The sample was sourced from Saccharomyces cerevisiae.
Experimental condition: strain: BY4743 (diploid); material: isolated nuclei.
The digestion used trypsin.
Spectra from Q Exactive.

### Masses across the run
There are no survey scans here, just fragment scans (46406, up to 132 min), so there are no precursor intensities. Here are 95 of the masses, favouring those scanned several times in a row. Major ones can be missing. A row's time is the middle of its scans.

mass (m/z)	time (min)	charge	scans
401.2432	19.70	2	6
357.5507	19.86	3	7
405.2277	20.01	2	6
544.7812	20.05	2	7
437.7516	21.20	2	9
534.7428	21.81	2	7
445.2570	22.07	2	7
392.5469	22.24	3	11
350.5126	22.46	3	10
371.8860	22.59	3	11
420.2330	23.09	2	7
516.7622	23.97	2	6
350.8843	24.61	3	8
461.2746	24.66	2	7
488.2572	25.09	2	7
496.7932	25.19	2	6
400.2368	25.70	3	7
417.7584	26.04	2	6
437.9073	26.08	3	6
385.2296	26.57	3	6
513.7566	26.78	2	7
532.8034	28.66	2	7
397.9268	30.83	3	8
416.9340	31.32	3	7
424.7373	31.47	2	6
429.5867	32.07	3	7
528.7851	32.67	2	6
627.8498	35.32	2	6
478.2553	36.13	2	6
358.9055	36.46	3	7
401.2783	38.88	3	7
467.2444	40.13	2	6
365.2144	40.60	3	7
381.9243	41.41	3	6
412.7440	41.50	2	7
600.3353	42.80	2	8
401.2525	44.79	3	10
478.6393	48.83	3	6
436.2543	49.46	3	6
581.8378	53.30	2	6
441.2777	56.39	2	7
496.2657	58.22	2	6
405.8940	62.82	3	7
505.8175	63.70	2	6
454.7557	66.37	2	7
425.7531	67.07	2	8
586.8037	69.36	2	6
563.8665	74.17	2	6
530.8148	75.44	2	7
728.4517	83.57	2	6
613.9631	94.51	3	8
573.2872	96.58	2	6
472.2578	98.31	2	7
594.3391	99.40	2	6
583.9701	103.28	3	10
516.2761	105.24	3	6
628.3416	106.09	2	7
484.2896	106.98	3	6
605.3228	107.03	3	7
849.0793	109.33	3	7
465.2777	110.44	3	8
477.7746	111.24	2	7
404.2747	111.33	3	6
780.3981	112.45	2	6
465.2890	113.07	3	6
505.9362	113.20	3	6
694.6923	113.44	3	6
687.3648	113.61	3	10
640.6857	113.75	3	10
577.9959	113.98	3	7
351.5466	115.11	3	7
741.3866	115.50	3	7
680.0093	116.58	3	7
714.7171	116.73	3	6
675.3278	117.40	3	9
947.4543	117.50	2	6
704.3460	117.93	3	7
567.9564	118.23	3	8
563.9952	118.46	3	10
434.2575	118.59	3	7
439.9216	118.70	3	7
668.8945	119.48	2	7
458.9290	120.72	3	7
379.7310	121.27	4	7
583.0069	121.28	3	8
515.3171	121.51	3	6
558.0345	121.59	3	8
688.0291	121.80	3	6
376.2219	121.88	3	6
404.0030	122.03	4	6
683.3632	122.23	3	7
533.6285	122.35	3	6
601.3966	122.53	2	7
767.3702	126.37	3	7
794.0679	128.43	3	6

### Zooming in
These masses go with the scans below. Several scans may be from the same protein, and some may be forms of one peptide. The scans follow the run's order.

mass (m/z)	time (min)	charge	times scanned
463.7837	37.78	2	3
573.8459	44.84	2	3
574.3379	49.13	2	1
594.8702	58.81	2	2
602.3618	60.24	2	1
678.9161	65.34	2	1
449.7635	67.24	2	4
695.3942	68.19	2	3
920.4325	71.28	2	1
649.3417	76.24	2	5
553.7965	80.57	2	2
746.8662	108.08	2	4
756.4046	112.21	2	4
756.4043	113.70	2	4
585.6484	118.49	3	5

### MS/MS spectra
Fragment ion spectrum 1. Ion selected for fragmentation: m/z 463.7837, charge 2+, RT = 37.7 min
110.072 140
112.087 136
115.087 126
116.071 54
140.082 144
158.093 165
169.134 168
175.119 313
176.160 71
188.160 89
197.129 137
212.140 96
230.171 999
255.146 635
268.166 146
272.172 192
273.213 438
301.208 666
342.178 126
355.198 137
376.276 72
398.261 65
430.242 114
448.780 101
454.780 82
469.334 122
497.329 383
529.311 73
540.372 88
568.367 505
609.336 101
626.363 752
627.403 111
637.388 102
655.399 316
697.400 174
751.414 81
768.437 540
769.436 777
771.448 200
Peak assignments: 112.087 immonium R-NH3, 158.093 y1-NH3, 169.134 int. PV-CO, 175.119 y1, 197.129 int. PV, 230.171 tag ion, 255.146 y2-NH3, 268.166 int. PVA, 272.172 y2, 273.213 a1, 301.208 b1, 342.178 y3-NH3, 355.198 int. PVAS, 398.261 b2, 430.242 y4, 454.780 p-H2O++, 469.334 a3, 497.329 b3, 529.311 y5, 540.372 a4, 568.367 b4, 609.336 y6-NH3, 626.363 y6, 627.403 a5, 637.388 b5-H2O, 655.399 b5
Likeliest peptide: [+229.1629]-APVASPR
Match confidence: 99%
Protein: Protein MRH1 (MRH1, Q12117)

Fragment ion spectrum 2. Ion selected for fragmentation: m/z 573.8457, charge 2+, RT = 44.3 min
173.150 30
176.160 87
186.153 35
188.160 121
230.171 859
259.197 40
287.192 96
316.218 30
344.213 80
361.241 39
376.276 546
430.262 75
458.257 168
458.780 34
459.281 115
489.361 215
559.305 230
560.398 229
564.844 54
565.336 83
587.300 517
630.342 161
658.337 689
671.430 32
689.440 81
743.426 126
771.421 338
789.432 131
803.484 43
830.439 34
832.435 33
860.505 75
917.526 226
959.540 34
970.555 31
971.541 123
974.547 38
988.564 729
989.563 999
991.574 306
Peak assignments: 230.171 tag ion, 259.197 a1, 287.192 b1, 316.218 a2, 344.213 b2, 376.276 y1, 430.262 a3, 458.257 b3, 489.361 y2, 559.305 a4, 560.398 y3, 564.844 p-H2O++, 565.336 p-NH3++, 587.300 b4, 630.342 a5, 658.337 b5, 671.430 y4-H2O, 689.440 y4, 743.426 a6, 771.421 b6, 803.484 y5, 860.505 y6
Likeliest peptide: [+229.1629]-GGNEAIK[+229.1629]
Match confidence: 99%
Protein: Protein MRH1 (MRH1, Q12117) (or a close relative)

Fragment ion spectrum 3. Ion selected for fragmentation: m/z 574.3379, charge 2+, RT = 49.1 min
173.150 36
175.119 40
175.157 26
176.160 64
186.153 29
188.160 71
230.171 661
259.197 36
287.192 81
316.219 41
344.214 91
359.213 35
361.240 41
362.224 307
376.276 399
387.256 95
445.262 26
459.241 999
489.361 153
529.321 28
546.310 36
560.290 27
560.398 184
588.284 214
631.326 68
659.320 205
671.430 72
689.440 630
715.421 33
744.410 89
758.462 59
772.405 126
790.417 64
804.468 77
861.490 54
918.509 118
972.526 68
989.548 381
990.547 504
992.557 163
Relative to scan 2, this peptide measures about 0.98 Da heavier. The peaks in common include that scan's b1, b2, y1, y2, y3 and y4. Shifted by that mass: that scan's b3 to 459.241, b4 to 588.284, b5 to 659.320, b6 to 772.405, y5 to 804.468.
Peak assignments: 230.171 tag ion, 259.197 a1, 287.192 b1, 316.219 a2, 344.214 b2, 376.276 y1, 459.241 b3, 489.361 y2, 560.290 a4, 560.398 y3, 588.284 b4, 631.326 a5, 659.320 b5, 671.430 y4-H2O, 689.440 y4, 744.410 a6, 772.405 b6, 804.468 y5, 861.490 y6
Likeliest peptide: [+229.1629]-GGN[+0.9840]EAIK[+229.1629]
Match confidence: 99%
Protein: Protein MRH1 (MRH1, Q12117) (or a close relative)

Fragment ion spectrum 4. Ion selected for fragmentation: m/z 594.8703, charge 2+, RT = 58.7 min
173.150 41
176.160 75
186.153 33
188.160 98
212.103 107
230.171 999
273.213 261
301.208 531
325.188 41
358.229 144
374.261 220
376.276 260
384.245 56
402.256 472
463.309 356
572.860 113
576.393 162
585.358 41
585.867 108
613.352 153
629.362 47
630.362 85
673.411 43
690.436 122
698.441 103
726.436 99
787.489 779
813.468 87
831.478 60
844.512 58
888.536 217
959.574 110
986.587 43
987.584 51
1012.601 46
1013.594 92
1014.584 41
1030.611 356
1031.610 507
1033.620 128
Peak assignments: 212.103 int. PN, 230.171 tag ion, 273.213 a1, 301.208 b1, 325.188 int. PNL, 374.261 a2, 376.276 y1, 384.245 b2-H2O, 402.256 b2, 463.309 y2, 576.393 y3, 585.358 a4, 585.867 p-H2O++, 613.352 b4, 673.411 y4-NH3, 690.436 y4, 698.441 a5, 726.436 b5, 787.489 y5, 813.468 b6, 888.536 y6
Likeliest peptide: [+229.1629]-ATPNLSK[+229.1629]
Match confidence: 99%
Protein: Protein MRH1 (MRH1, Q12117)

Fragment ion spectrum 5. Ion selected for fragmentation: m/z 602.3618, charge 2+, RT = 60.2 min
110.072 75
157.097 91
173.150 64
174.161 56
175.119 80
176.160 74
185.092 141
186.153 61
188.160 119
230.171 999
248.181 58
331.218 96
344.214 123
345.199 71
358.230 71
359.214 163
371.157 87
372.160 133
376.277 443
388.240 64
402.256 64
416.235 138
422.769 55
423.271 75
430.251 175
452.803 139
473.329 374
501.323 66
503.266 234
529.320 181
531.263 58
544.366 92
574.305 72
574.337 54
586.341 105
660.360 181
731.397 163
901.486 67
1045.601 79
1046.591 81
Peak assignments: 230.171 tag ion, 331.218 a1, 359.214 b1, 376.277 y1, 402.256 a2, 430.251 b2, 473.329 y2, 501.323 a3, 529.320 b3, 544.366 y3, 660.360 b4, 731.397 b5
Likeliest peptide: [+229.1629]-EAVMAPK[+229.1629]
Match confidence: 99%
Protein: Protein MRH1 (MRH1, Q12117)

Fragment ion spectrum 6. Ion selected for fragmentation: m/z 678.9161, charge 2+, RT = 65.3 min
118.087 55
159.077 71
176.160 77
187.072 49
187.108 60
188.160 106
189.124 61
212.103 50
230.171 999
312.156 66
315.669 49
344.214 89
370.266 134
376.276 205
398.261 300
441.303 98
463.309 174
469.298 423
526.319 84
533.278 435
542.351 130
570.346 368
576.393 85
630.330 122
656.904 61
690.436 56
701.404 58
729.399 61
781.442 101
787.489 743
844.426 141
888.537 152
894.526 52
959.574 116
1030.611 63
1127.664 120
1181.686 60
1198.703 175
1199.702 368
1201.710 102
Against scan 4, this peptide measures about 168.09 Da heavier. Recurring here: scan 4's y1, y2, y3, y4, y5 and y6. Shifted by that mass: scan 4's b1 to 469.298 (b3 here), b2 to 570.346 (b4 here), b4 to 781.442 (b6 here), b5 to 894.526 (b7 here).
Peak assignments: 212.103 int. PN, 230.171 tag ion, 370.266 a2, 376.276 y1, 398.261 b2, 441.303 a3, 463.309 y2, 469.298 b3, 542.351 a4, 570.346 b4, 576.393 y3, 690.436 y4, 781.442 b6, 787.489 y5, 888.537 y6, 894.526 b7, 959.574 y7, 1030.611 y8
Likeliest peptide: [+229.1629]-PAATPNLSK[+229.1629]
Match confidence: 99%
Protein: Protein MRH1 (MRH1, Q12117)

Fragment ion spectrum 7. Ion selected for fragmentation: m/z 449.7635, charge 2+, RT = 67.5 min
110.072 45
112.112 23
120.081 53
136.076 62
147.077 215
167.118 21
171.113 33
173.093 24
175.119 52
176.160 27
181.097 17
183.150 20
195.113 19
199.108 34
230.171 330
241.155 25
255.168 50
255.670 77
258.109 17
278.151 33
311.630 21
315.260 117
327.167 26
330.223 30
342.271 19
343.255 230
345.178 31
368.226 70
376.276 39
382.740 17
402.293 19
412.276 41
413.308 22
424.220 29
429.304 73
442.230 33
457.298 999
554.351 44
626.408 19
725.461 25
Peak assignments: 147.077 y2, 167.118 int. PP-CO, 171.113 int. PT-CO, 181.097 int. PT-H2O, 195.113 int. PP, 199.108 int. PT, 230.171 tag ion, 315.260 a1, 327.167 y4-H2O, 343.255 b1, 345.178 y4, 424.220 y5-H2O, 429.304 a2, 442.230 y5, 457.298 b2, 554.351 b3
Likeliest peptide: [+229.1629]-INPPTGA
Match confidence: 90%
Protein: Protein MRH1 (MRH1, Q12117) (or a close relative)

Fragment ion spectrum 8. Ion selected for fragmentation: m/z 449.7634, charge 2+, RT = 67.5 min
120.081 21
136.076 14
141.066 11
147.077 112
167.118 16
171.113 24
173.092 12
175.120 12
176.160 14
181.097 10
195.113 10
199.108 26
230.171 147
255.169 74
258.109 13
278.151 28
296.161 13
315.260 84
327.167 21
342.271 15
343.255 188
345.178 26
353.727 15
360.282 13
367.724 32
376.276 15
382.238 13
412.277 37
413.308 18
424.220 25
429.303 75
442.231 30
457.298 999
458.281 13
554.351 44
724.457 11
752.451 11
Same precursor as scan 7 and at about the same time. Recurring here: scan 7's b1, b2, b3, y2, y4 and y5.
Peak assignments: 147.077 y2, 167.118 int. PP-CO, 171.113 int. PT-CO, 181.097 int. PT-H2O, 195.113 int. PP, 199.108 int. PT, 230.171 tag ion, 278.151 int. PPT-H2O, 296.161 int. PPT, 315.260 a1, 327.167 y4-H2O, 343.255 b1, 345.178 y4, 424.220 y5-H2O, 429.303 a2, 442.231 y5, 457.298 b2, 554.351 b3, 724.457 a5, 752.451 b5
Likeliest peptide: [+229.1629]-INPPTGA
Match confidence: 90%
Protein: Protein MRH1 (MRH1, Q12117) (or a close relative)

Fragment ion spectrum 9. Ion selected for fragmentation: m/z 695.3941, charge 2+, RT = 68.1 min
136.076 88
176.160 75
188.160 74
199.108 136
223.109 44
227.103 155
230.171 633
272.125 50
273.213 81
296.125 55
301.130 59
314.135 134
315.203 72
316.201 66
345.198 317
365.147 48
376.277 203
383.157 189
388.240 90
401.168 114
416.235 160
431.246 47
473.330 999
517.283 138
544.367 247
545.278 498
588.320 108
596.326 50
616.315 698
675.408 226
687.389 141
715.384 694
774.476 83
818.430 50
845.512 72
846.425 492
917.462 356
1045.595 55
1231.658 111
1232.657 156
Compared with scan 5, the neutral mass is about 186.06 Da heavier. Recurring here: scan 5's y1, y2 and y3. Shifted by that mass: that scan's b1 to 545.278 (b3 here), b2 to 616.315 (b4 here), b3 to 715.384 (b5 here), b4 to 846.425 (b6 here), b5 to 917.462 (b7 here).
Peak assignments: 230.171 tag ion, 272.125 int. AEA, 345.198 b1, 376.277 y1, 388.240 a2, 416.235 b2, 473.330 y2, 517.283 a3, 544.367 y3, 545.278 b3, 588.320 a4, 616.315 b4, 675.408 y4, 687.389 a5, 715.384 b5, 774.476 y5, 818.430 a6, 845.512 y6, 846.425 b6, 917.462 b7, 1045.595 y8
Likeliest peptide: [+229.1629]-DAEAVMAPK[+229.1629]
Match confidence: 99%
Protein: Protein MRH1 (MRH1, Q12117)

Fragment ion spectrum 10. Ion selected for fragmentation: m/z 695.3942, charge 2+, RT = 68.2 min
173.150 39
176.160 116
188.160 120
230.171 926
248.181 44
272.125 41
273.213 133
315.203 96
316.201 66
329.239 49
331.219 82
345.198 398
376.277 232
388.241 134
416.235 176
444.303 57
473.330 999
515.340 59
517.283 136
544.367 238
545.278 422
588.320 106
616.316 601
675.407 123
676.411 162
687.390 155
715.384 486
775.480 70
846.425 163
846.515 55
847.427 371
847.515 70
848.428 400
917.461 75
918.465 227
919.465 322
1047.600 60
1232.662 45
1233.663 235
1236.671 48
The same precursor as scan 9 and at about the same time. Recurring here: that scan's b4, b5, b6, b7, y1, y2, y3 and y4.
Peak assignments: 230.171 tag ion, 272.125 int. AEA, 345.198 b1, 376.277 y1, 388.241 a2, 416.235 b2, 473.330 y2, 517.283 a3, 544.367 y3, 545.278 b3, 588.320 a4, 616.316 b4, 675.407 y4, 687.390 a5, 715.384 b5, 846.425 b6, 917.461 b7
Likeliest peptide: [+229.1629]-DAEAVMAPK[+229.1629]
Match confidence: 99%
Protein: Protein MRH1 (MRH1, Q12117)

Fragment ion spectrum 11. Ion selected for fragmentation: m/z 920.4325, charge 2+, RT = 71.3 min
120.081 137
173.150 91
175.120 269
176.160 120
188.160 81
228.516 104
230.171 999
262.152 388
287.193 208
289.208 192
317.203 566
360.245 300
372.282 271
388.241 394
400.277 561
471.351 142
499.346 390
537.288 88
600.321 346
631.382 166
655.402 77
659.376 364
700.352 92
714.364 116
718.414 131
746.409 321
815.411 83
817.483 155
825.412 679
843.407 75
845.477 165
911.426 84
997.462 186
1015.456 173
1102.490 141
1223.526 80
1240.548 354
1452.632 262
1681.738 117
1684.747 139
Peak assignments: 120.081 immonium F, 175.120 y1, 230.171 tag ion, 262.152 y2, 289.208 a1, 317.203 b1, 360.245 a2, 388.241 b2, 600.321 b4, 714.364 b5, 815.411 a6, 825.412 y7, 843.407 b6, 911.426 p-H2O++, 997.462 y9, 1015.456 b8, 1102.490 b9, 1223.526 y11-NH3, 1240.548 y11, 1452.632 y13
Likeliest peptide: [+229.1629]-SAPDNEGDSLSFESR
Match confidence: 99%
Protein: Inhibitory regulator protein IRA1 (IRA1, P18963)

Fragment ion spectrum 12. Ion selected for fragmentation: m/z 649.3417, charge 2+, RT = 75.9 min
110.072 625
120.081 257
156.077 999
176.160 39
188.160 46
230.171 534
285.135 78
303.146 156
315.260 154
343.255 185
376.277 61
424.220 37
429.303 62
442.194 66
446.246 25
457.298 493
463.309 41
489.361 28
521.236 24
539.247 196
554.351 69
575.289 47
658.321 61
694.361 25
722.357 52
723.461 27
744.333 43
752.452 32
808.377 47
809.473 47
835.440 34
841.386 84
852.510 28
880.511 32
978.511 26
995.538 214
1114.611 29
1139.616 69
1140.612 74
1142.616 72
Relative to scan 7, this peptide measures about 399.16 Da heavier. Recurring here: scan 7's b1, b2 and b3. Moved by the same mass: that scan's y4 to 744.333 (y7 here), y5 to 841.386 (y8 here).
Peak assignments: 110.072 immonium H, 120.081 immonium F, 156.077 y1, 230.171 tag ion, 285.135 y2-H2O, 303.146 y2, 315.260 a1, 343.255 b1, 424.220 int. PPTGA, 429.303 a2, 442.194 int. PTGAD, 457.298 b2, 539.247 int. PPTGAD, 554.351 b3, 744.333 y7, 752.452 b5, 809.473 b6, 841.386 y8, 852.510 a7, 880.511 b7, 978.511 b8-NH3, 995.538 b8, 1114.611 a9, 1142.616 b9
Likeliest peptide: [+229.1629]-INPPTGADFH
Match confidence: 99%
Protein: Protein MRH1 (MRH1, Q12117) (or a close relative)

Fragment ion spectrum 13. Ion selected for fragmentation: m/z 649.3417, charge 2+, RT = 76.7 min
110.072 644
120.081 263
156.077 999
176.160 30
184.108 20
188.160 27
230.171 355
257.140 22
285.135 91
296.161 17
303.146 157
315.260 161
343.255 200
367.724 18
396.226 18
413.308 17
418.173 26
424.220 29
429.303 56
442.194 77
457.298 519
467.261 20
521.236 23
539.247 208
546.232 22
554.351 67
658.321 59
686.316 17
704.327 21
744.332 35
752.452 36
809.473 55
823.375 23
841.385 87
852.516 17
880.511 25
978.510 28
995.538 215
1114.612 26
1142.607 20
The same precursor as scan 12. Recurring here: scan 12's b6, b7, b8, b9, y1, y2, y7 and y8.
Peak assignments: 110.072 immonium H, 120.081 immonium F, 156.077 y1, 230.171 tag ion, 285.135 y2-H2O, 296.161 int. PPT, 303.146 y2, 315.260 a1, 343.255 b1, 418.173 y3, 424.220 int. PPTGA, 429.303 a2, 442.194 int. PTGAD, 457.298 b2, 539.247 int. PPTGAD, 546.232 y5, 554.351 b3, 744.332 y7, 752.452 b5, 809.473 b6, 823.375 y8-H2O, 841.385 y8, 852.516 a7, 880.511 b7, 978.510 b8-NH3, 995.538 b8, 1114.612 a9, 1142.607 b9
Likeliest peptide: [+229.1629]-INPPTGADFH
Match confidence: 99%
Protein: Protein MRH1 (MRH1, Q12117) (or a close relative)

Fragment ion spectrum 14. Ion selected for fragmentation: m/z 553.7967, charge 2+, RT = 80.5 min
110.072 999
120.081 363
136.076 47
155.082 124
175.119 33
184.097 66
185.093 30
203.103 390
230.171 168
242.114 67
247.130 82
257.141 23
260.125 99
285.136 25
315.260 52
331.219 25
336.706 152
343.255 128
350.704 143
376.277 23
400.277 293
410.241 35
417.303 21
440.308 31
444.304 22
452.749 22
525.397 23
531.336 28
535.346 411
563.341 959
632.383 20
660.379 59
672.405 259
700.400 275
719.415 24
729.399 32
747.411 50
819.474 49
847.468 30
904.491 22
Peak assignments: 110.072 immonium H, 120.081 immonium F, 136.076 immonium Y, 155.082 int. GP, 185.093 y2-H2O, 203.103 y2, 230.171 tag ion, 242.114 y3-H2O, 257.141 int. HF-CO, 260.125 y3, 285.136 int. HF, 315.260 a1, 343.255 b1, 350.704 b4++, 400.277 b2, 452.749 b6++, 535.346 a3, 563.341 b3, 672.405 a4, 700.400 b4, 819.474 a5, 847.468 b5, 904.491 b6
Likeliest peptide: [+229.1629]-LGYHFGPS
Match confidence: 98%
Protein: Protein MRH1 (MRH1, Q12117)

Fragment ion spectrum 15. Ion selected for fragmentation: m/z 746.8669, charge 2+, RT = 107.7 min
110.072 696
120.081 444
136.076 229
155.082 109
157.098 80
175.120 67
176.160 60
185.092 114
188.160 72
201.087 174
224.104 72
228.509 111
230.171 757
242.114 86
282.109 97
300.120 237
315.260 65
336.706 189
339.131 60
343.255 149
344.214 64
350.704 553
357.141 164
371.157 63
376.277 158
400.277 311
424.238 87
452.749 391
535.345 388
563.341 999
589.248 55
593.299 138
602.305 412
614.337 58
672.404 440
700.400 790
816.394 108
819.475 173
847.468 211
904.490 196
Against scan 14, this peptide measures about 386.14 Da heavier. Recurring here: that scan's b1, b2, b3, b4, b5, b6 and b6++. Moved by the same mass: scan 14's y2 to 589.248 (y6 here).
Peak assignments: 110.072 immonium H, 120.081 immonium F, 136.076 immonium Y, 155.082 int. GP, 157.098 int. PS-CO, 185.092 int. PS, 201.087 y2-H2O, 224.104 int. GPS-H2O, 230.171 tag ion, 242.114 int. GPS, 282.109 int. PSD-H2O, 300.120 int. PSD, 315.260 a1, 343.255 b1, 357.141 int. GPSD, 371.157 int. PSDA, 400.277 b2, 452.749 b6++, 535.345 a3, 563.341 b3, 589.248 y6, 593.299 b9-H2O++, 602.305 b9++, 672.404 a4, 700.400 b4, 819.475 a5, 847.468 b5, 904.490 b6
Likeliest peptide: [+229.1629]-LGYHFGPSDAEA
Match confidence: 99%
Protein: Protein MRH1 (MRH1, Q12117)

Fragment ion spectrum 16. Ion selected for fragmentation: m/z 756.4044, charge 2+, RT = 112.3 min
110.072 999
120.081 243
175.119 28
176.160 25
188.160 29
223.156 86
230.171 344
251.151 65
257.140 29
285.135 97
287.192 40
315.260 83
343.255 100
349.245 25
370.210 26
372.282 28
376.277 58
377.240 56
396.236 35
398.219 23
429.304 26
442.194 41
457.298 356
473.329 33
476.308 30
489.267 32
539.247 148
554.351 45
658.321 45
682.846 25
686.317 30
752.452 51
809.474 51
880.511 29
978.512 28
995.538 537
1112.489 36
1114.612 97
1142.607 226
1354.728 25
Against scan 12, the neutral mass is about 214.13 Da heavier. The peaks in common include scan 12's b1, b2, b3, b5, b6, b7, b8 and b9. Shifted by that mass: scan 12's y1 to 370.210 (y3 here).
Peak assignments: 110.072 immonium H, 120.081 immonium F, 223.156 int. HI-CO, 230.171 tag ion, 251.151 int. HI, 257.140 int. FH-CO, 285.135 int. FH, 315.260 a1, 343.255 b1, 370.210 y3, 398.219 int. FHI, 429.304 a2, 442.194 int. PTGAD, 457.298 b2, 539.247 int. PPTGAD, 554.351 b3, 752.452 b5, 809.474 b6, 880.511 b7, 978.512 b8-NH3, 995.538 b8, 1114.612 a9, 1142.607 b9
Likeliest peptide: [+229.1629]-INPPTGADFHIT
Match confidence: 99%
Protein: Protein MRH1 (MRH1, Q12117) (or a close relative)

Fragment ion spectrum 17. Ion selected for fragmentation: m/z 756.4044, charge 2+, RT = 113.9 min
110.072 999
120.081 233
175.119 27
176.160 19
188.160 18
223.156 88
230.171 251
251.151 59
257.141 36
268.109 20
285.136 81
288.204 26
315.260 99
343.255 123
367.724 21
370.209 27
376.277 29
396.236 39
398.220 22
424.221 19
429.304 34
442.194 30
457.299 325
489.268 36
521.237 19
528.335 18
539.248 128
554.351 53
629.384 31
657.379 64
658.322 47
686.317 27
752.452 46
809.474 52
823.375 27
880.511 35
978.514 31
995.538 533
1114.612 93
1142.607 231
The same precursor as scan 16, but 2 min later. Recurring here: scan 16's b2, b3, b5, b6, b7, b8, b9 and y3.
Peak assignments: 110.072 immonium H, 120.081 immonium F, 223.156 int. HI-CO, 230.171 tag ion, 251.151 int. HI, 257.141 int. FH-CO, 285.136 int. FH, 315.260 a1, 343.255 b1, 370.209 y3, 398.220 int. FHI, 424.221 int. PPTGA, 429.304 a2, 442.194 int. PTGAD, 457.299 b2, 539.248 int. PPTGAD, 554.351 b3, 752.452 b5, 809.474 b6, 880.511 b7, 978.514 b8-NH3, 995.538 b8, 1114.612 a9, 1142.607 b9
Likeliest peptide: [+229.1629]-INPPTGADFHIT
Match confidence: 99%
Protein: Protein MRH1 (MRH1, Q12117) (or a close relative)

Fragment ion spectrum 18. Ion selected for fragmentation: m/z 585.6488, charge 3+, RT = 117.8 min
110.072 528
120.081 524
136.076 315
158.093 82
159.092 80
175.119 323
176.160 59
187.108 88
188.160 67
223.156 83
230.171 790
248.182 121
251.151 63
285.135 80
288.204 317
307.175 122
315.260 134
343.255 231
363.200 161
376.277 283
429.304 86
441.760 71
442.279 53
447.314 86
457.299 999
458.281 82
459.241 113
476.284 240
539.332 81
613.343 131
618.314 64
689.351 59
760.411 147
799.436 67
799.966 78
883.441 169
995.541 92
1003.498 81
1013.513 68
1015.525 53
Against scan 16, the neutral mass is about 243.13 Da heavier. Recurring here: that scan's b1, b2 and b8. Moved by the same mass: that scan's y3 to 613.343 (y5 here).
Peak assignments: 110.072 immonium H, 120.081 immonium F, 158.093 y1-NH3, 175.119 y1, 223.156 int. HI-CO, 230.171 tag ion, 251.151 int. HI, 285.135 int. FH, 307.175 y5++, 315.260 a1, 343.255 b1, 363.200 y3, 429.304 a2, 457.299 b2, 476.284 y4, 613.343 y5, 760.411 y6, 995.541 b8, 1003.498 y9
Likeliest peptide: [+229.1629]-INPPTGADFHITSR
Match confidence: 99%
Protein: Protein MRH1 (MRH1, Q12117) (or a close relative)

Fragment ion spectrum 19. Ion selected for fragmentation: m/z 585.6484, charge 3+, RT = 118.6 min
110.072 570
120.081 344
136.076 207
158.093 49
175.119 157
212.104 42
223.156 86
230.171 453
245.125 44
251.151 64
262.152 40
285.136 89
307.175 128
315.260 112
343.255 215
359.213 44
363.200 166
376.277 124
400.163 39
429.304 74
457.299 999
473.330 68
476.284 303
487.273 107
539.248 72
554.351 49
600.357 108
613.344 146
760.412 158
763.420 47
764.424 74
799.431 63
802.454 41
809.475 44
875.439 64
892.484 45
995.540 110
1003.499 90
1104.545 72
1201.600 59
The same precursor as scan 18. Recurring here: scan 18's b8, y1, y3, y4, y5, y5++, y6 and y9.
Peak assignments: 110.072 immonium H, 120.081 immonium F, 158.093 y1-NH3, 175.119 y1, 212.104 int. NP, 223.156 int. HI-CO, 230.171 tag ion, 245.125 y2-NH3, 251.151 int. HI, 262.152 y2, 285.136 int. FH, 307.175 y5++, 315.260 a1, 343.255 b1, 363.200 y3, 400.163 int. DFH, 429.304 a2, 457.299 b2, 476.284 y4, 539.248 int. PPTGAD, 554.351 b3, 613.344 y5, 760.412 y6, 809.475 b6, 875.439 y7, 995.540 b8, 1003.499 y9, 1104.545 y10, 1201.600 y11
Likeliest peptide: [+229.1629]-INPPTGADFHITSR
Match confidence: 99%
Protein: Protein MRH1 (MRH1, Q12117) (or a close relative)

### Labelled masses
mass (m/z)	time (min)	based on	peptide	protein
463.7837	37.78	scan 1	[+229.1629]-APVASPR	MRH1
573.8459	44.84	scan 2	[+229.1629]-GGNEAIK[+229.1629]	MRH1 (or a close relative)
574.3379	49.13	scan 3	[+229.1629]-GGN[+0.9840]EAIK[+229.1629]	MRH1 (or a close relative)
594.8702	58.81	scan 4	[+229.1629]-ATPNLSK[+229.1629]	MRH1
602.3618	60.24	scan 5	[+229.1629]-EAVMAPK[+229.1629]	MRH1
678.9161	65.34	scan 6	[+229.1629]-PAATPNLSK[+229.1629]	MRH1
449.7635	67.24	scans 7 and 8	[+229.1629]-INPPTGA	MRH1 (or a close relative)
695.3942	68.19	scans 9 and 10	[+229.1629]-DAEAVMAPK[+229.1629]	MRH1
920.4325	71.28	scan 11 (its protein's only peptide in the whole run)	[+229.1629]-SAPDNEGDSLSFESR	IRA1 (rests on one peptide)
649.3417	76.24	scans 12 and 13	[+229.1629]-INPPTGADFH	MRH1 (or a close relative)
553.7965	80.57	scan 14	[+229.1629]-LGYHFGPS	MRH1
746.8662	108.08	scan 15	[+229.1629]-LGYHFGPSDAEA	MRH1
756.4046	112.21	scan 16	[+229.1629]-INPPTGADFHIT	MRH1 (or a close relative)
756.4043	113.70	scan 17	[+229.1629]-INPPTGADFHIT	MRH1 (or a close relative)
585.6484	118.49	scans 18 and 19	[+229.1629]-INPPTGADFHITSR	MRH1 (or a close relative)

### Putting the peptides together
- Scans 1, 2, 3, 4, 5, 6, 7, 8, 9, 10, 12, 13, 14, 15, 16, 17, 18 and 19: 12 peptides of Protein MRH1 (MRH1, Q12117). These scans cover residues 11-31 and 268-300 of its 320 residues. 5 of the peptides could also come from a close relative.